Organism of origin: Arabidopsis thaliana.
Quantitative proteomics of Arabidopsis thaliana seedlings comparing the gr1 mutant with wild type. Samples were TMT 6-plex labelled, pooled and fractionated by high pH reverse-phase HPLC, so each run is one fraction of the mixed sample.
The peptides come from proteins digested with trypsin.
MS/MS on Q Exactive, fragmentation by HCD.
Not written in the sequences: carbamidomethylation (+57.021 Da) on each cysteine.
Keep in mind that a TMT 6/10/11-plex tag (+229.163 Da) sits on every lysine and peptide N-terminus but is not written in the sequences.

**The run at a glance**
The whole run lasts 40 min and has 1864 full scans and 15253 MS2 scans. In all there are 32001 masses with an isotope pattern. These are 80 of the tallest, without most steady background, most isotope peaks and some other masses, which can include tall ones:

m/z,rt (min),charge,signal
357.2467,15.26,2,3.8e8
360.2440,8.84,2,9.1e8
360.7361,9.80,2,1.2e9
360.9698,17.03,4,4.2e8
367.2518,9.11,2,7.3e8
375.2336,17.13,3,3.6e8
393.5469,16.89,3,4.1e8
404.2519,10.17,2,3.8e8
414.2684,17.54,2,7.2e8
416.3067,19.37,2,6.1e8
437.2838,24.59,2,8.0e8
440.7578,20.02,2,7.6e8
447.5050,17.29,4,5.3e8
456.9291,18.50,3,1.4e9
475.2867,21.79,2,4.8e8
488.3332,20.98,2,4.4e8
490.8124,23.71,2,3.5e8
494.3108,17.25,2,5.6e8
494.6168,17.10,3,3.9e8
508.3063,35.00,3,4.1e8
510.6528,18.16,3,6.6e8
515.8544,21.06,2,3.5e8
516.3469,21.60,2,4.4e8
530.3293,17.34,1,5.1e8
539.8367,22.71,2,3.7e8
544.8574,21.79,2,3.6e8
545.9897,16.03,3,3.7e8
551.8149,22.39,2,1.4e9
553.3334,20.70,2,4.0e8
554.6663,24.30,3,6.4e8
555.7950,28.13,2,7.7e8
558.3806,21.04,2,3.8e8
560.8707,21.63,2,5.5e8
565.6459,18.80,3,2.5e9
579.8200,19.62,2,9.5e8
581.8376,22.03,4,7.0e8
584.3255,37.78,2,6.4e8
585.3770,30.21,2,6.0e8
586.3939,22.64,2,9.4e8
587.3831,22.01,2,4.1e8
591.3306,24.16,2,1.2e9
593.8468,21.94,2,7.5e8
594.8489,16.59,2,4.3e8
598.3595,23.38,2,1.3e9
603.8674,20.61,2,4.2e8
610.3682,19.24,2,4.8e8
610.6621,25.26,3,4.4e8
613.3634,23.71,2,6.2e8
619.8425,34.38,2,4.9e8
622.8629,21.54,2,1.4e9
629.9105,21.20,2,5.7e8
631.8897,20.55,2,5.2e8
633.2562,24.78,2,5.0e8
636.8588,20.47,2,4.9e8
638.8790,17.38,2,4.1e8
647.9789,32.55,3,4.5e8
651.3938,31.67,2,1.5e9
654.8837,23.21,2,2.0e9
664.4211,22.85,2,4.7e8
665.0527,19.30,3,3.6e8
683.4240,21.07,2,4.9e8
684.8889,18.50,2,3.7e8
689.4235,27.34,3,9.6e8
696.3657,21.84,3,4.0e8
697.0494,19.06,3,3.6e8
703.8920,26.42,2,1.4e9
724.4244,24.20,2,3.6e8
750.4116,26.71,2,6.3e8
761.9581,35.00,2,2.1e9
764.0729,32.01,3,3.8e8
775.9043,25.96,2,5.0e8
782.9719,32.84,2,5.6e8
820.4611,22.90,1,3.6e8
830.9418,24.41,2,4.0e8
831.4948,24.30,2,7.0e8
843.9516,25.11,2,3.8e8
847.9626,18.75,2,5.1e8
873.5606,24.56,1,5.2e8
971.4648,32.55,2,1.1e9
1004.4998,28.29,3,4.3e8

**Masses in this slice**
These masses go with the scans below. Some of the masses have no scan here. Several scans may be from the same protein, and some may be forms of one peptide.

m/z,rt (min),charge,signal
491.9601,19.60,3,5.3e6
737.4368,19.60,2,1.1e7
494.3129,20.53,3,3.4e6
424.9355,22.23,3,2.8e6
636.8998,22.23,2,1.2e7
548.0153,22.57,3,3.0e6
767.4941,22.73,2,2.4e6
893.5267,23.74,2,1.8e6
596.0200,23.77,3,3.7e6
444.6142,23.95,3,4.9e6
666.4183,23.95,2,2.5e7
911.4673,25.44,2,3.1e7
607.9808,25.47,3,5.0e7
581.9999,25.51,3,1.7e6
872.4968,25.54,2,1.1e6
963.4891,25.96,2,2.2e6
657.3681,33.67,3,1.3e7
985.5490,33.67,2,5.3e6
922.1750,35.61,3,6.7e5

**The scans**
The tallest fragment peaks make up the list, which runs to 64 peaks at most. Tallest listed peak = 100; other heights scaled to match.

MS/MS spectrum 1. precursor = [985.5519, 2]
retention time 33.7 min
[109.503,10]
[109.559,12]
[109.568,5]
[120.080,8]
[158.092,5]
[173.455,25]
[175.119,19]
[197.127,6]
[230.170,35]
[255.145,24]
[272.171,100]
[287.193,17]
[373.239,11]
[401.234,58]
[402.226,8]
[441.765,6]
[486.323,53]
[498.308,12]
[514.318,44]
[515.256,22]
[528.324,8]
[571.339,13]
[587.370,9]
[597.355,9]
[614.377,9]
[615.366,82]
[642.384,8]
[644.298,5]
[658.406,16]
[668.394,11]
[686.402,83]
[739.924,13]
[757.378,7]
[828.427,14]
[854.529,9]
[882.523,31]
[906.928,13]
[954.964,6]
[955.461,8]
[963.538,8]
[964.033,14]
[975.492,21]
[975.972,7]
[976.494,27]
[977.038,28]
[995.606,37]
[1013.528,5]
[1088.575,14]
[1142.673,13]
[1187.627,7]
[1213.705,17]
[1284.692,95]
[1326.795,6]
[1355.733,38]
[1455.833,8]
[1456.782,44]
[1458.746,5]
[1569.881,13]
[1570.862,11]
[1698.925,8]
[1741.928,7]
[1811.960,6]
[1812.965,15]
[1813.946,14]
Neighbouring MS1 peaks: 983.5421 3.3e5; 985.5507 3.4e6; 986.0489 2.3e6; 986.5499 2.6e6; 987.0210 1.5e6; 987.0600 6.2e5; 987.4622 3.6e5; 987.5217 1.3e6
Matched peaks:
175.119,y1 +R
272.171,y2 +P
515.256,y4 +NE
644.298,y5 +E
757.378,y6 +L
828.427,y7 +A
975.492,y8 +F
1088.575,y9 +I
1284.692,y11 +PV
1355.733,y12 +A
1456.782,y13 +T
287.193,b1 +G
401.234,b2 +N
514.318,b3 +I
615.366,b4 +T
686.402,b5 +A
882.523,b7 +PV
995.606,b8 +I
1142.673,b9 +F
1213.705,b10 +A
1326.795,b11 +L
1455.833,b12 +E
1569.881,b13 +N
1698.925,b14 +E
158.092,y1-NH3
255.145,y2-NH3
597.355,b4-H2O
668.394,b5-H2O
373.239,a2
486.323,a3
587.370,a4
658.406,a5
854.529,a7
977.038,p-NH3 2+
197.127,int. PV
120.080,imm. F
230.170,tag ion
Proposed peptide: GNITAPVIFALENEPR
P(correct): 99%
Alternatives: none close
Source protein: Solanesyl diphosphate synthase 2, chloroplastic (SPS2, Q76FS5)

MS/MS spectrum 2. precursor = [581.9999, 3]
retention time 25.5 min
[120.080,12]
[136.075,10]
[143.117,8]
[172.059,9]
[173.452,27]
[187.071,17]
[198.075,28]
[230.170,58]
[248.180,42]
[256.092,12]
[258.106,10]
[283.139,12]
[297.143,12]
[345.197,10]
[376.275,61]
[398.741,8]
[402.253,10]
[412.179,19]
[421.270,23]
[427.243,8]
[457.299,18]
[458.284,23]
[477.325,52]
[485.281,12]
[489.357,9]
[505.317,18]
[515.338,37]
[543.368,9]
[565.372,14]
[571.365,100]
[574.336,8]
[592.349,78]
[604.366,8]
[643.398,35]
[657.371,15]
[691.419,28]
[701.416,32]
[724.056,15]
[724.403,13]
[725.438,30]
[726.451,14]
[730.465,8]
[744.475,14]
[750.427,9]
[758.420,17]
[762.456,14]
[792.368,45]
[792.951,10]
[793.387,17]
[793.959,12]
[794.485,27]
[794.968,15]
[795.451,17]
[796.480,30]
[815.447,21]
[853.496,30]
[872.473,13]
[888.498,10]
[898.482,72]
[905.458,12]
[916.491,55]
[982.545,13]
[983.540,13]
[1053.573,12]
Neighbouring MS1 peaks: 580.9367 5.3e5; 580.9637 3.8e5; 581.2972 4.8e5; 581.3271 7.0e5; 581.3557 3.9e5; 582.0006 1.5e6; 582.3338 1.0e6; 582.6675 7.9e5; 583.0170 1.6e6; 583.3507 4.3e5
Matched peaks:
376.275,y1 +K
477.325,y2 +T
592.349,y3 +D
691.419,y4 +V
762.456,y5 +A
345.197,b1 +D
458.284,b2 +L
571.365,b3 +L
725.438,b5 +PG
796.480,b6 +A
853.496,b7 +G
982.545,b8 +E
1053.573,b9 +A
574.336,y3-H2O
543.368,a3
258.106,int. AGE
283.139,int. PGAG
230.170,tag ion
983.540,b8 isotope
Proposed peptide: DLLPGAGEAVDTK
P(correct): 99%
Alternatives: none close
Source protein: Cyclin-L1-1 (CYCL1-1, Q8RWV3)

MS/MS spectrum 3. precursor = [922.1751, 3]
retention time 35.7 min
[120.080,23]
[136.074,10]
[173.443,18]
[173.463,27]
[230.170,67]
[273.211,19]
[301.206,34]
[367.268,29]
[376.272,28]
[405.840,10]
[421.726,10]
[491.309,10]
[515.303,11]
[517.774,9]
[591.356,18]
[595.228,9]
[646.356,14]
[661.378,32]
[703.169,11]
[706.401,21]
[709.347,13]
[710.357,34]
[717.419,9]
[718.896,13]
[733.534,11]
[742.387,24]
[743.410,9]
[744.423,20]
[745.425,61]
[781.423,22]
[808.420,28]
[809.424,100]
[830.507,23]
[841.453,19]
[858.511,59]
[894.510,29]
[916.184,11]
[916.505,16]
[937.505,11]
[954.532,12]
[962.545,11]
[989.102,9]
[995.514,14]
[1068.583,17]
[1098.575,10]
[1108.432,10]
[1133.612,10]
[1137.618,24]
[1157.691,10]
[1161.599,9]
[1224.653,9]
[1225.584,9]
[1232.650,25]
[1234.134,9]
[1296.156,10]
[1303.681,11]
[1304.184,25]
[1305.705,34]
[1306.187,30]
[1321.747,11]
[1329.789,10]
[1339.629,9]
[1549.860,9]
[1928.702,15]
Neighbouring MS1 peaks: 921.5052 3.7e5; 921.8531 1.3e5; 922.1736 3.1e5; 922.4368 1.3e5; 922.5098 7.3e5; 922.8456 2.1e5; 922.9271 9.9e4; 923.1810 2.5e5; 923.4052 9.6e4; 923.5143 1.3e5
Matched peaks:
376.272,y1 +K
733.534,y2 +K
367.268,y2 2+
1137.618,y5 +CED
1321.747,y7 +AL
661.378,y7 2+
718.896,y8 2+ +D
1549.860,y9 +L
962.545,y12 2+ +LNF
1232.650,y17 2+
301.206,b1 +A
742.387,b5
841.453,b6 +V
954.532,b7 +L
1068.583,b8 +N
937.505,b7-NH3
273.211,a1
916.184,p-H2O 3+
916.505,p-NH3 3+
120.080,imm. F
230.170,tag ion
Proposed peptide: APSQEVLNFLDALCEDKK
P(correct): 99%
Alternatives: none close
Source protein: Probable alpha,alpha-trehalose-phosphate synthase [UDP-forming] 7 (TPS7, Q9LMI0)

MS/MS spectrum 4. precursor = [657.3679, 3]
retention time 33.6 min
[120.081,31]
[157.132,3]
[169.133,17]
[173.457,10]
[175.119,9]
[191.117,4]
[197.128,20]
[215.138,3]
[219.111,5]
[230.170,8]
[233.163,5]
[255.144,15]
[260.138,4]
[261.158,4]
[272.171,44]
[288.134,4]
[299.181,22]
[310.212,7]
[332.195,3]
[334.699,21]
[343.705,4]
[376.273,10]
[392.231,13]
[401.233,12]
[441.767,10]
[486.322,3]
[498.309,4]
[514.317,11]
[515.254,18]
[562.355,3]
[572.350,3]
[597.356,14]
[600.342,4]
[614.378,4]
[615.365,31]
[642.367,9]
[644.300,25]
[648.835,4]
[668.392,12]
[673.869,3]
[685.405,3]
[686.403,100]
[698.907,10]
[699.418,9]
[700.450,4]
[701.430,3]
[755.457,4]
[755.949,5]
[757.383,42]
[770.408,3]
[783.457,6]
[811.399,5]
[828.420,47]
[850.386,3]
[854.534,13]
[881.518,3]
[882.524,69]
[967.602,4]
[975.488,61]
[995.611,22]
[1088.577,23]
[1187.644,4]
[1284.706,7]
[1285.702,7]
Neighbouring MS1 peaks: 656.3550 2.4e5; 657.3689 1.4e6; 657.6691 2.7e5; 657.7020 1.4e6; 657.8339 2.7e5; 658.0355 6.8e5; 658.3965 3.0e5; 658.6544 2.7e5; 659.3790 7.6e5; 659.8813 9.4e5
Same neutral mass as scan 1, in a different charge state and at about the same time. The peaks in common include scan 1's y1, y2, y4, y5, y6, y7, y8 and y9.
Matched peaks:
175.119,y1 +R
272.171,y2 +P
515.254,y4 +NE
644.300,y5 +E
757.383,y6 +L
828.420,y7 +A
975.488,y8 +F
1088.577,y9 +I
1187.644,y10 +V
401.233,b2 +GN
514.317,b3 +I
615.365,b4 +T
686.403,b5 +A
783.457,b6 +P
882.524,b7 +V
995.611,b8 +I
255.144,y2-NH3
811.399,y7-NH3
597.356,b4-H2O
668.392,b5-H2O
486.322,a3
755.457,a6
854.534,a7
169.133,int. PV-CO
191.117,int. FA-CO
197.128,int. PV
215.138,int. IT
219.111,int. FA
233.163,int. IF-CO
261.158,int. IF
310.212,int. PVI
332.195,int. IFA
120.081,imm. F
230.170,tag ion
Proposed peptide: GNITAPVIFALENEPR
P(correct): 99%
Alternatives: none close
Source protein: Solanesyl diphosphate synthase 2, chloroplastic (SPS2, Q76FS5)

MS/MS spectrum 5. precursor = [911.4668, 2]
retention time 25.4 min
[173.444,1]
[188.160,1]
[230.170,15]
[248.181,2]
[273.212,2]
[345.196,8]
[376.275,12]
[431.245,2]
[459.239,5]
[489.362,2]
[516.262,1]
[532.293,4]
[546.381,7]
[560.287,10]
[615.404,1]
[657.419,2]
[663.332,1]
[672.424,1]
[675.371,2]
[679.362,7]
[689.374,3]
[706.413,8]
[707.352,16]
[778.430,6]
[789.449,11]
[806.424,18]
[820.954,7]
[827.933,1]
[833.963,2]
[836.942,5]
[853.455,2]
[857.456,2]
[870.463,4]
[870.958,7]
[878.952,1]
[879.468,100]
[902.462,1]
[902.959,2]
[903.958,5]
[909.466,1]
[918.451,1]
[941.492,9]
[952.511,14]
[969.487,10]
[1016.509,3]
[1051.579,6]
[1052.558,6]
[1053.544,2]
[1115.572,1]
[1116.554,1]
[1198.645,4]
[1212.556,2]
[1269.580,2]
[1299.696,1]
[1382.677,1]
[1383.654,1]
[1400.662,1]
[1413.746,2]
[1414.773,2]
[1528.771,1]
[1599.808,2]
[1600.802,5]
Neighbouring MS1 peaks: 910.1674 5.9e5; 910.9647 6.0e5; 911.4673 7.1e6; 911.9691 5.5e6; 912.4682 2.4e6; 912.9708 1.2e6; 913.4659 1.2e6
Matched peaks:
376.275,y1 +K
489.362,y2 +L
546.381,y3 +G
706.413,y4 +C
1016.509,y6 +YM(+15.99)
1115.572,y7 +V
345.196,b1 +D
459.239,b2 +N
560.287,b3 +T
707.352,b4 +F
806.424,b5 +V
969.487,b6 +Y
789.449,y5-CH4SO
952.511,y6-CH4SO
1051.579,y7-CH4SO
1198.645,y8-CH4SO
1299.696,y9-CH4SO
1413.746,y10-CH4SO
1212.556,b8-CH4SO
1269.580,b9-CH4SO
431.245,a2
532.293,a3
679.362,a4
778.430,a5
941.492,a6
879.468,p-CH4SO 2+
902.462,p-H2O 2+
902.959,p-NH3 2+
230.170,tag ion
Proposed peptide: DNTFVYM(+15.99)CGLK
P(correct): 99%
Alternatives: none close
Source protein: Ferredoxin--NADP reductase, leaf isozyme 1, chloroplastic (LFNR1, Q9FKW6) (or a close relative)

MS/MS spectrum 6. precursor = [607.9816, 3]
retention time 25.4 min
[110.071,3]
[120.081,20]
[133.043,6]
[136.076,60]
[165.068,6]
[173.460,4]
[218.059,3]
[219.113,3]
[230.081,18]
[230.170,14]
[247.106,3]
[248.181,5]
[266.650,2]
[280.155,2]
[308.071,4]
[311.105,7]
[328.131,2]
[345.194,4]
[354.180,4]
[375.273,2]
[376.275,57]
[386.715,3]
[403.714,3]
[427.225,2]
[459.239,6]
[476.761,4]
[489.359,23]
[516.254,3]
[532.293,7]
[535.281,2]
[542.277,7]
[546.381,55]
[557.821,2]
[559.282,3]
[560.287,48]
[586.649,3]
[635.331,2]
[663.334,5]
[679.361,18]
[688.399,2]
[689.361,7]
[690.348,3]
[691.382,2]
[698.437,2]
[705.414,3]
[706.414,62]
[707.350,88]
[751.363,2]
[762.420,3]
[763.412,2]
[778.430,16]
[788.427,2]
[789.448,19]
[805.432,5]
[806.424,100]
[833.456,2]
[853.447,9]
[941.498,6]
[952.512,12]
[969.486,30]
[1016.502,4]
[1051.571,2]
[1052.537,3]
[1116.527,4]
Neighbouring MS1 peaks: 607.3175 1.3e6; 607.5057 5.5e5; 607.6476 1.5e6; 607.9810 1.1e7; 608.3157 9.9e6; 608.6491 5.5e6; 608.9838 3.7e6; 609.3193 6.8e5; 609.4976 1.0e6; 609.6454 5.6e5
Same neutral mass as scan 5, in a different charge state and at about the same time. Shared peaks include scan 5's b4, b5, b6, y1, y2, y3, y4 and y6.
Matched peaks:
376.275,y1 +K
489.359,y2 +L
546.381,y3 +G
706.414,y4 +C
853.447,y5 +M(+15.99)
427.225,y5 2+
1016.502,y6 +Y
345.194,b1 +D
459.239,b2 +N
560.287,b3 +T
707.350,b4 +F
806.424,b5 +V
969.486,b6 +Y
1116.527,b7 +M(+15.99)
688.399,y4-H2O
789.448,y5-CH4SO
952.512,y6-CH4SO
542.277,b3-H2O
532.293,a3
679.361,a4
778.430,a5
941.498,a6
586.649,p-CH4SO 3+
218.059,int. CG
308.071,int. M(+15.99)C
311.105,int. YM(+15.99)
120.081,imm. F
133.043,imm. C(cam)
136.076,imm. Y
230.170,tag ion
Proposed peptide: DNTFVYM(+15.99)CGLK
P(correct): 99%
Alternatives: none close
Source protein: Ferredoxin--NADP reductase, leaf isozyme 1, chloroplastic (LFNR1, Q9FKW6) (or a close relative)

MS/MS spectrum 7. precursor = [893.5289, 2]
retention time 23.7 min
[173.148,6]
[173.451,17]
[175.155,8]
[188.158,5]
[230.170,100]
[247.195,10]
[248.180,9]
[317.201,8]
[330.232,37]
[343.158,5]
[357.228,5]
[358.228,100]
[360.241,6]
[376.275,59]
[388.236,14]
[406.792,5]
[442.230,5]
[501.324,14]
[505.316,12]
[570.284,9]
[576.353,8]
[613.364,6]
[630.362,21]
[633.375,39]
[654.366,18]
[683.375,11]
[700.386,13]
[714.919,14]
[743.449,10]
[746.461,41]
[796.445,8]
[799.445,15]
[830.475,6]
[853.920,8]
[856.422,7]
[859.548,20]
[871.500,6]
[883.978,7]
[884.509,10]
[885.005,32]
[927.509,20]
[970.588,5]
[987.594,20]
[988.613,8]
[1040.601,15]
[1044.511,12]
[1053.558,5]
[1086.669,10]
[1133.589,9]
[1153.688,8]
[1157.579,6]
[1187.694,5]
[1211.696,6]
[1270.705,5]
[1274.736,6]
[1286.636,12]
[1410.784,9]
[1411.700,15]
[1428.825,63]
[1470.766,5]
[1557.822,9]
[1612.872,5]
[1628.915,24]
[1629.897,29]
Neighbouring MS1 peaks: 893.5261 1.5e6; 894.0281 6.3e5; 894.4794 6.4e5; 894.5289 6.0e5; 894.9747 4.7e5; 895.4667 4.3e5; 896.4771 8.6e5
Matched peaks:
376.275,y1 +K
505.316,y2 +E
576.353,y3 +A
633.375,y4 +G
746.461,y5 +L
859.548,y6 +I
987.594,y7 +Q
1086.669,y8 +V
1274.736,y10 +ST
1428.825,y12 +PG
714.919,y12 2+
358.228,b1 +Q
700.386,b5
799.445,b6 +V
927.509,b7 +Q
1040.601,b8 +I
1153.688,b9 +L
1410.784,b12 +GAE
970.588,y7-NH3
330.232,a1
884.509,p-H2O 2+
885.005,p-NH3 2+
343.158,int. PGST
442.230,int. PGSTV
570.284,int. PGSTVQ
230.170,tag ion
Proposed peptide: QPGSTVQILGAEK
P(correct): 99%
Alternatives: none close
Source protein: Probable nucleolar protein 5-2 (NOP5-2, Q9MAB3) (or a close relative)

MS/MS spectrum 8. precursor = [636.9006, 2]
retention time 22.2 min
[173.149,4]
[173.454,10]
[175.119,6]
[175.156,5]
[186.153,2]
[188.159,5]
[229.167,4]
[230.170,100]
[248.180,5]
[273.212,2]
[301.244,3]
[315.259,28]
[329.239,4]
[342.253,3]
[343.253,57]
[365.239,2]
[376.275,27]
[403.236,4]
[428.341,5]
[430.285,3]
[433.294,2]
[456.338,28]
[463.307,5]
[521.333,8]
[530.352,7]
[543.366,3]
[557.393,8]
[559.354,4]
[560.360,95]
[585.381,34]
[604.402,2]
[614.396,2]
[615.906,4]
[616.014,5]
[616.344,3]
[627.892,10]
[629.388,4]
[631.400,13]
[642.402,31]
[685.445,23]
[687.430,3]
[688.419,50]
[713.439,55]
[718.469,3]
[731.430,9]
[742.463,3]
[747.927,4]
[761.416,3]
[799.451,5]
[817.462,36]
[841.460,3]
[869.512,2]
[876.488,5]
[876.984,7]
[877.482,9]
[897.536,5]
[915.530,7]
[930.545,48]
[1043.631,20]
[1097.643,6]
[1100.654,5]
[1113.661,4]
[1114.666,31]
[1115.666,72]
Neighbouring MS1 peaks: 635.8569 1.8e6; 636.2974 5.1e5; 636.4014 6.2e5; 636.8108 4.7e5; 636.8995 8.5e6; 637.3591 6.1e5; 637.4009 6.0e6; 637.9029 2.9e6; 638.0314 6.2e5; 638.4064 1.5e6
Matched peaks:
376.275,y1 +K
463.307,y2 +S
560.360,y3 +P
631.400,y4 +A
688.419,y5 +G
817.462,y6 +E
930.545,y7 +L
343.253,b1 +L
456.338,b2 +L
585.381,b3 +E
642.402,b4 +G
713.439,b5 +A
799.451,y6-H2O
315.259,a1
428.341,a2
685.445,a5
627.892,p-H2O 2+
230.170,tag ion
Proposed peptide: LLEGAPSK
P(correct): 99%
Alternatives: none close
Source protein: Probable nucleolar protein 5-2 (NOP5-2, Q9MAB3)

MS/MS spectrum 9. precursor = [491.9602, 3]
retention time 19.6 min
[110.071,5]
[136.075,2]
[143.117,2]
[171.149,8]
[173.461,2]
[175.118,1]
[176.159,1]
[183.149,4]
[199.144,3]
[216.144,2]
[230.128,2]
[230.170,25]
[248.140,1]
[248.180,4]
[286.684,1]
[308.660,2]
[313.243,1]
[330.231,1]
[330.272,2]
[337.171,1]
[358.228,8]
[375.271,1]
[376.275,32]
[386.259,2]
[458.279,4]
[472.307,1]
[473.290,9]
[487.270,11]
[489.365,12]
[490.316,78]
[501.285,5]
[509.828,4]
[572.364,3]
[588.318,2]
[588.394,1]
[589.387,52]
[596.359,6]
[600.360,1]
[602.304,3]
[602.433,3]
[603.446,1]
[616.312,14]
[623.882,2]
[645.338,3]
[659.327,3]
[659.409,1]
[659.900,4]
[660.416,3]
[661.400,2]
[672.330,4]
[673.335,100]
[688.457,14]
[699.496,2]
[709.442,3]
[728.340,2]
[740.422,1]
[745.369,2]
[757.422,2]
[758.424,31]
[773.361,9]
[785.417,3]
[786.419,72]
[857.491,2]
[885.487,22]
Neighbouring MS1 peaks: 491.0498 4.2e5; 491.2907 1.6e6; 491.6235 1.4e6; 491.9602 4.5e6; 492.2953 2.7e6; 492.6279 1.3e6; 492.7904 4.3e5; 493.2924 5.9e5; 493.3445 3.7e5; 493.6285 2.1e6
Matched peaks:
376.275,y1 +K
490.316,y2 +N
589.387,y3 +V
688.457,y4 +V
358.228,b1 +Q
487.270,b2 +E
616.312,b3 +E
673.335,b4 +G
786.419,b5 +I
885.487,b6 +V
472.307,y2-H2O
473.290,y2-NH3
572.364,y3-NH3
286.684,y3-NH3 2+
330.231,a1
588.318,a3
645.338,a4
758.424,a5
857.491,a6
171.149,int. VV-CO
199.144,int. VV
230.170,tag ion
Proposed peptide: QEEGIVVNK
P(correct): 99%
Alternatives: none close
Source protein: Ferredoxin--NADP reductase, leaf isozyme 1, chloroplastic (LFNR1, Q9FKW6)

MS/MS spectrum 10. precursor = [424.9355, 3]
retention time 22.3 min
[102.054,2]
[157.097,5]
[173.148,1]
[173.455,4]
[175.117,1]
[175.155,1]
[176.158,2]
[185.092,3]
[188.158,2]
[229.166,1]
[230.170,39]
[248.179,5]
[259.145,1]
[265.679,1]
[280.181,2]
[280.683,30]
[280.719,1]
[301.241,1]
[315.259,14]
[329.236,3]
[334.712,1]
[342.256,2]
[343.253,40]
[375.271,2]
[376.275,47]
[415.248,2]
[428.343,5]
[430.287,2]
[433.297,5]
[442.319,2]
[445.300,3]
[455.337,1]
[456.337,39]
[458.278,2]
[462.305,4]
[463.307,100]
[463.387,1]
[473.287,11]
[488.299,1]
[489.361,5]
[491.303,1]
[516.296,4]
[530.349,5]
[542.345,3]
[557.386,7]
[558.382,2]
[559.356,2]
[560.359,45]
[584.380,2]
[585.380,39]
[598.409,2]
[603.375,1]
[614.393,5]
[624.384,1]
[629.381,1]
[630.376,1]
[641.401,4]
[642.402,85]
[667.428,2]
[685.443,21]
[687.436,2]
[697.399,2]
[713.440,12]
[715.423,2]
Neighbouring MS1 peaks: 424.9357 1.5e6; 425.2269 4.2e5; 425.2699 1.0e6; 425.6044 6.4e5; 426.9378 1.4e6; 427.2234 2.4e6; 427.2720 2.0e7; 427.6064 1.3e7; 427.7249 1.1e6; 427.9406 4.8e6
Same neutral mass as scan 8, at another charge and at about the same time. Recurring here: that scan's b1, b2, b3, b4, b5, y1, y2 and y3.
Matched peaks:
376.275,y1 +K
463.307,y2 +S
560.359,y3 +P
280.683,y3 2+
343.253,b1 +L
456.337,b2 +L
585.380,b3 +E
642.402,b4 +G
713.440,b5 +A
445.300,y2-H2O
542.345,y3-H2O
624.384,b4-H2O
315.259,a1
428.343,a2
557.386,a3
685.443,a5
157.097,int. PS-CO
185.092,int. PS
102.054,imm. E
230.170,tag ion
Proposed peptide: LLEGAPSK
P(correct): 99%
Alternatives: none close
Source protein: Probable nucleolar protein 5-2 (NOP5-2, Q9MAB3)

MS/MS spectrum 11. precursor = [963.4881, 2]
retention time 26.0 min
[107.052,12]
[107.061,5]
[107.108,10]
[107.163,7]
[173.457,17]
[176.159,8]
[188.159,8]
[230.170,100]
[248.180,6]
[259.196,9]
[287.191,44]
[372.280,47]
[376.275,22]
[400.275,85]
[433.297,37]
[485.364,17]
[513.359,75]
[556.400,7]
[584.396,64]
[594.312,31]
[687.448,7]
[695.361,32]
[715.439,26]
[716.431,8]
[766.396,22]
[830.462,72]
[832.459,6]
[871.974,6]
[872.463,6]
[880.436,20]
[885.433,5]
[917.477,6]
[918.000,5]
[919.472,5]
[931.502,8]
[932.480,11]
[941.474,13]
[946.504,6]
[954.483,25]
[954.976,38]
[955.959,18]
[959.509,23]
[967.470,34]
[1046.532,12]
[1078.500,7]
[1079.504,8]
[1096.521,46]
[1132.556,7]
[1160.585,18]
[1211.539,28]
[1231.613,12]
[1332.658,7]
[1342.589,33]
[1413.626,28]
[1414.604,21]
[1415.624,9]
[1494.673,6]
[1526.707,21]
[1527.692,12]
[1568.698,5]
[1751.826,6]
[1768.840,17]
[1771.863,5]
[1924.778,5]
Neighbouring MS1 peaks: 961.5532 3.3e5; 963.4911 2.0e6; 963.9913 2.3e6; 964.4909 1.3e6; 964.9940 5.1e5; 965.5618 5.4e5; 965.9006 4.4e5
Matched peaks: nothing assigned
Proposed peptide: unknown

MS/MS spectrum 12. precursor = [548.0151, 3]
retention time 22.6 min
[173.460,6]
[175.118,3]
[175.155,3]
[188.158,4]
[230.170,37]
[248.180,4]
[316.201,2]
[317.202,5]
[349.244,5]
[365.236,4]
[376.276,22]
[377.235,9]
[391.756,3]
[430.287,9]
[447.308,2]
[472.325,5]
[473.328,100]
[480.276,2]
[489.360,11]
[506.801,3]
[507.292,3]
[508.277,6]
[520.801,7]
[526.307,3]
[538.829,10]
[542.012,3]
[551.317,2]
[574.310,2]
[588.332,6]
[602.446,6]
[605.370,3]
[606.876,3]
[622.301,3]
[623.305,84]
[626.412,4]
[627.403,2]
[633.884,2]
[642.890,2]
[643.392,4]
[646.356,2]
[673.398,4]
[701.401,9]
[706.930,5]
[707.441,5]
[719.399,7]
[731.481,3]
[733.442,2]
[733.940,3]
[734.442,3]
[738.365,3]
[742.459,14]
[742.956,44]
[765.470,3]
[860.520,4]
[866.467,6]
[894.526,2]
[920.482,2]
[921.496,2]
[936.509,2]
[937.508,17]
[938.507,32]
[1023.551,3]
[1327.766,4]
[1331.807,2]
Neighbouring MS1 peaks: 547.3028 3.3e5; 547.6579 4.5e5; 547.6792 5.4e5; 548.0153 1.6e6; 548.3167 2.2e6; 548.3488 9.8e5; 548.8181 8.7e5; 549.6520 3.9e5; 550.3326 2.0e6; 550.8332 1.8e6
Matched peaks:
376.276,y1 +K
489.360,y2 +L
602.446,y3 +I
731.481,y4 +E
860.520,y5 +E
606.876,y8 2+ +PVR
317.202,b1 +S
430.287,b2 +L
626.412,b4 +PV
391.756,b5 2+ +R
520.801,b7 2+ +EE
633.884,b9 2+ +IL
472.325,y2-NH3
765.470,b5-NH3
894.526,b6-NH3
1023.551,b7-NH3
542.012,p-H2O 3+
230.170,tag ion
Proposed peptide: SLPVREEILK
P(correct): 99%
Alternatives: none close
Source protein: Probable alpha,alpha-trehalose-phosphate synthase [UDP-forming] 7 (TPS7, Q9LMI0)

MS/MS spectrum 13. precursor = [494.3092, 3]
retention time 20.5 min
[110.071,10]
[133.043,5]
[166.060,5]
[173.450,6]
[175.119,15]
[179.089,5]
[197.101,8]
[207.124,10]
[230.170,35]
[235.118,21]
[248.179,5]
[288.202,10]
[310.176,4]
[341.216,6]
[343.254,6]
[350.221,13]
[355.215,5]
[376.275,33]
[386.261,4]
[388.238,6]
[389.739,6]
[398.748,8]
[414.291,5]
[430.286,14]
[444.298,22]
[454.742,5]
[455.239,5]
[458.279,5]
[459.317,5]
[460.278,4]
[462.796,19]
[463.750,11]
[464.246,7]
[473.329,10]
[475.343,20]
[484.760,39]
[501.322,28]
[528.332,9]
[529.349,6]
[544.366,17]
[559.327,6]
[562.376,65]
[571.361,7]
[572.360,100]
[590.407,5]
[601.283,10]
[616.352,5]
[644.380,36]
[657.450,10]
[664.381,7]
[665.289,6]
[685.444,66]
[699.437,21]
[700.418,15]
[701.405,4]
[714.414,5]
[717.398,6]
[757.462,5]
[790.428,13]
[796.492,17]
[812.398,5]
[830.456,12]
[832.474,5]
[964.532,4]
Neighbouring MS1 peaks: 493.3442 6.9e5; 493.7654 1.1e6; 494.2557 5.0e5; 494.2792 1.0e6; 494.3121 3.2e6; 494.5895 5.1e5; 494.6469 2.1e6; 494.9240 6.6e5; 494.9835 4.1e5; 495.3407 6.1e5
Matched peaks:
376.275,y1 +K
475.343,y2 +V
562.376,y3 +S
699.437,y4 +H
350.221,y4 2+
796.492,y5 +P
398.748,y5 2+
388.238,b2 +GT
501.322,b3 +L
572.360,b4 +A
685.444,b5 +L
460.278,b7 2+ +PH
544.366,y3-H2O
341.216,y4-H2O 2+
389.739,y5-H2O 2+
473.329,a3
657.450,a5
207.124,int. PH-CO
235.118,int. PH
110.071,imm. H
230.170,tag ion
Proposed peptide: GTLALPHSVK
P(correct): 90%
Alternatives: none close
Source protein: Large ribosomal subunit protein uL1c (AN1_LOCUS10774, A0A654F199)

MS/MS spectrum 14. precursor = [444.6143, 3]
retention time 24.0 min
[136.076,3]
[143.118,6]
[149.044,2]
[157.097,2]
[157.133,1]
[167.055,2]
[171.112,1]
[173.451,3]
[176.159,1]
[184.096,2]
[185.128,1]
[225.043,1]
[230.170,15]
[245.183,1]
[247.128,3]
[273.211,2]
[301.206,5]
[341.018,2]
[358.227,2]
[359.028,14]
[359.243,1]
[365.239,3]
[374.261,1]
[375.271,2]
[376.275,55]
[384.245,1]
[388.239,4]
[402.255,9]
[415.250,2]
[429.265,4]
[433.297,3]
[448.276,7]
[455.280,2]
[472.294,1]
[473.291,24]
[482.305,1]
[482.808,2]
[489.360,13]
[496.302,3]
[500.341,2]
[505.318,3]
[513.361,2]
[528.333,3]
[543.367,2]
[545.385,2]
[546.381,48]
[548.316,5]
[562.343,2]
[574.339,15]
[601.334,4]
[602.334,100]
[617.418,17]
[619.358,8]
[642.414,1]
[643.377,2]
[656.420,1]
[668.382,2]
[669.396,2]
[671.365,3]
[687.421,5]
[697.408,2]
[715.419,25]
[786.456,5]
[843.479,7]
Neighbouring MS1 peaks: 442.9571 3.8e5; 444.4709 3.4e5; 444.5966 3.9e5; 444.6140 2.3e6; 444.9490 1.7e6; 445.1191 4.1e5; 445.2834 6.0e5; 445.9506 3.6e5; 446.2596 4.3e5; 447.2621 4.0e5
Matched peaks:
376.275,y1 +K
489.360,y2 +L
245.183,y2 2+
546.381,y3 +G
617.418,y4 +A
301.206,b1 +A
402.255,b2 +T
473.291,b3 +A
602.334,b4 +E
715.419,b5 +L
786.456,b6 +A
843.479,b7 +G
384.245,b2-H2O
455.280,b3-H2O
697.408,b5-H2O
273.211,a1
374.261,a2
574.339,a4
687.421,a5
143.118,int. GL-CO
157.133,int. LA-CO
171.112,int. GL
185.128,int. LA
230.170,tag ion
Proposed peptide: ATAELAGLK
P(correct): 99%
Alternatives: none close
Source protein: Solanesyl diphosphate synthase 2, chloroplastic (SPS2, Q76FS5) (or a close relative)

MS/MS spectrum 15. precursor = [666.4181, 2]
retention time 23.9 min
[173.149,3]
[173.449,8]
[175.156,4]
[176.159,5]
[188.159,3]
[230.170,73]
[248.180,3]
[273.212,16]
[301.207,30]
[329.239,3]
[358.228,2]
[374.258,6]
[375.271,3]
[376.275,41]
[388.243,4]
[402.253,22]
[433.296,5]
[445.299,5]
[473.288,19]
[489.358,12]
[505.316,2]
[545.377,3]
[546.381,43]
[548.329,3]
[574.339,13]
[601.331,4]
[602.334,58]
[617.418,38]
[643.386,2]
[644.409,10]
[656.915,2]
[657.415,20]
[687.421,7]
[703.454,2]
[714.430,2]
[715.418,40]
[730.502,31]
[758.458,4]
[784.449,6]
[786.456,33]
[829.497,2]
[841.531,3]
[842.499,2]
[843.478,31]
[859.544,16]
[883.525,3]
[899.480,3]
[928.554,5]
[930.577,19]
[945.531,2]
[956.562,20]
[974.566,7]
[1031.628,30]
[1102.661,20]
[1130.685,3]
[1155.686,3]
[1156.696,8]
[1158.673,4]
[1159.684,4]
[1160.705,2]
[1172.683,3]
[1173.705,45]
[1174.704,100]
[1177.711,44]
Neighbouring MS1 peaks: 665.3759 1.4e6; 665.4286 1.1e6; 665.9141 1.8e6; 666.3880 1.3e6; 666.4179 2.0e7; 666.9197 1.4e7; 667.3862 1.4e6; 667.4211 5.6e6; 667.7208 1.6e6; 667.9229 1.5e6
Same neutral mass as scan 14, in a different charge state and at about the same time. Shared peaks include scan 14's b4, b5, b6, b7, y1, y2, y3 and y4.
Matched peaks:
376.275,y1 +K
489.358,y2 +L
546.381,y3 +G
617.418,y4 +A
730.502,y5 +L
859.544,y6 +E
930.577,y7 +A
1031.628,y8 +T
301.207,b1 +A
402.253,b2 +T
473.288,b3 +A
602.334,b4 +E
715.418,b5 +L
786.456,b6 +A
843.478,b7 +G
956.562,b8 +L
841.531,y6-H2O
273.212,a1
374.258,a2
445.299,a3
574.339,a4
687.421,a5
758.458,a6
657.415,p-H2O 2+
230.170,tag ion
Proposed peptide: ATAELAGLK
P(correct): 99%
Alternatives: none close
Source protein: Solanesyl diphosphate synthase 2, chloroplastic (SPS2, Q76FS5) (or a close relative)

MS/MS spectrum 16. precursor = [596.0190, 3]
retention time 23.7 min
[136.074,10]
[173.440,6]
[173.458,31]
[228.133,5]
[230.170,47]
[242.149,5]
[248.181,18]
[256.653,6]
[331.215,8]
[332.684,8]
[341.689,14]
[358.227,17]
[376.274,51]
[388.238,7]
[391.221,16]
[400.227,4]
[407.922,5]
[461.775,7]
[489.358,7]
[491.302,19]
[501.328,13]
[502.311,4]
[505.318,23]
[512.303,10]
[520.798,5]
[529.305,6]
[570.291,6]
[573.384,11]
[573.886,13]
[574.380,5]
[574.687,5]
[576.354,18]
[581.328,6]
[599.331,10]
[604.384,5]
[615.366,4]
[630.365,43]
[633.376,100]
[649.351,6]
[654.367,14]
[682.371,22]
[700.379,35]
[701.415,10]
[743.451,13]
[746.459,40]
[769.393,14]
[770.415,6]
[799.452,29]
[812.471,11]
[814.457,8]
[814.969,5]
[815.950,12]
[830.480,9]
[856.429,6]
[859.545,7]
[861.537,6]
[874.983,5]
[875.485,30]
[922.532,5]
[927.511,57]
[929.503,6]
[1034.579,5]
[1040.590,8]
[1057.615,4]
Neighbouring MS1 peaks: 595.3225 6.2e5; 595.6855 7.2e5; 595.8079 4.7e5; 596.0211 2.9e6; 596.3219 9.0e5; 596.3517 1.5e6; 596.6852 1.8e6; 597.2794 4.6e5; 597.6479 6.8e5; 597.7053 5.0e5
Same neutral mass as scan 7, in a different charge state and at about the same time. Shared peaks include that scan's b7, b8, y1, y2, y3, y4, y5 and y6.
Matched peaks:
376.274,y1 +K
505.318,y2 +E
576.354,y3 +A
633.376,y4 +G
746.459,y5 +L
859.545,y6 +I
358.227,b1 +Q
512.303,b3 +PG
599.331,b4 +S
700.379,b5 +T
799.452,b6 +V
927.511,b7 +Q
1040.590,b8 +I
615.366,y4-H2O
581.328,b4-H2O
682.371,b5-H2O
228.133,int. VQ
242.149,int. QI
570.291,int. PGSTVQ
230.170,tag ion
Proposed peptide: QPGSTVQILGAEK
P(correct): 99%
Alternatives: none close
Source protein: Probable nucleolar protein 5-2 (NOP5-2, Q9MAB3) (or a close relative)

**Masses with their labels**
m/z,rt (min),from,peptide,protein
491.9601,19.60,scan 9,QEEGIVVNK,LFNR1
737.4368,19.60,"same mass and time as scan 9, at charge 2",QEEGIVVNK,LFNR1
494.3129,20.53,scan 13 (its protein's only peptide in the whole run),GTLALPHSVK,Large ribosomal subunit protein uL1c (A0A654F199) (rests on one peptide)
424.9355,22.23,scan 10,LLEGAPSK,NOP5-2
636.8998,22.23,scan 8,LLEGAPSK,NOP5-2
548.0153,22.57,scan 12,SLPVREEILK,TPS7
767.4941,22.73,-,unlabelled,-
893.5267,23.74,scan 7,QPGSTVQILGAEK,NOP5-2 (or a close relative)
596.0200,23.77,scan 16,QPGSTVQILGAEK,NOP5-2 (or a close relative)
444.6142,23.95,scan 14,ATAELAGLK,SPS2 (or a close relative)
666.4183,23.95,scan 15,ATAELAGLK,SPS2 (or a close relative)
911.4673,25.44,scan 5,DNTFVYM(+15.99)CGLK,LFNR1 (or a close relative)
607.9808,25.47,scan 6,DNTFVYM(+15.99)CGLK,LFNR1 (or a close relative)
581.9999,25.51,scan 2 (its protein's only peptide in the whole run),DLLPGAGEAVDTK,CYCL1-1 (rests on one peptide)
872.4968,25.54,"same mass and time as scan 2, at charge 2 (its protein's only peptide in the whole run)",DLLPGAGEAVDTK,CYCL1-1 (rests on one peptide)
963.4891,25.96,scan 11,unlabelled,-
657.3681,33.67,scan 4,GNITAPVIFALENEPR,SPS2
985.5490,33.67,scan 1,GNITAPVIFALENEPR,SPS2
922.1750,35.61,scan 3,APSQEVLNFLDALCEDKK,TPS7

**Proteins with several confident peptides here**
- Scans 1, 4, 14 and 15: 2 peptides of Solanesyl diphosphate synthase 2, chloroplastic (SPS2, Q76FS5). These scans cover residues 150-158 and 332-347 of its 417 residues. 1 of the peptides could also come from a close relative.
- Scans 3 and 12: 2 peptides of Probable alpha,alpha-trehalose-phosphate synthase [UDP-forming] 7 (TPS7, Q9LMI0). These scans cover residues 239-248 and 605-622 of its 851 residues.
- Scans 5, 6 and 9: 2 peptides of Ferredoxin--NADP reductase, leaf isozyme 1, chloroplastic (LFNR1, Q9FKW6). These scans cover residues 69-77 and 311-321 of its 360 residues. 1 of the peptides could also come from a close relative.
- Scans 7, 8, 10 and 16: 2 peptides of Probable nucleolar protein 5-2 (NOP5-2, Q9MAB3). These scans cover residues 64-71 and 310-322 of its 533 residues. 1 of the peptides could also come from a close relative.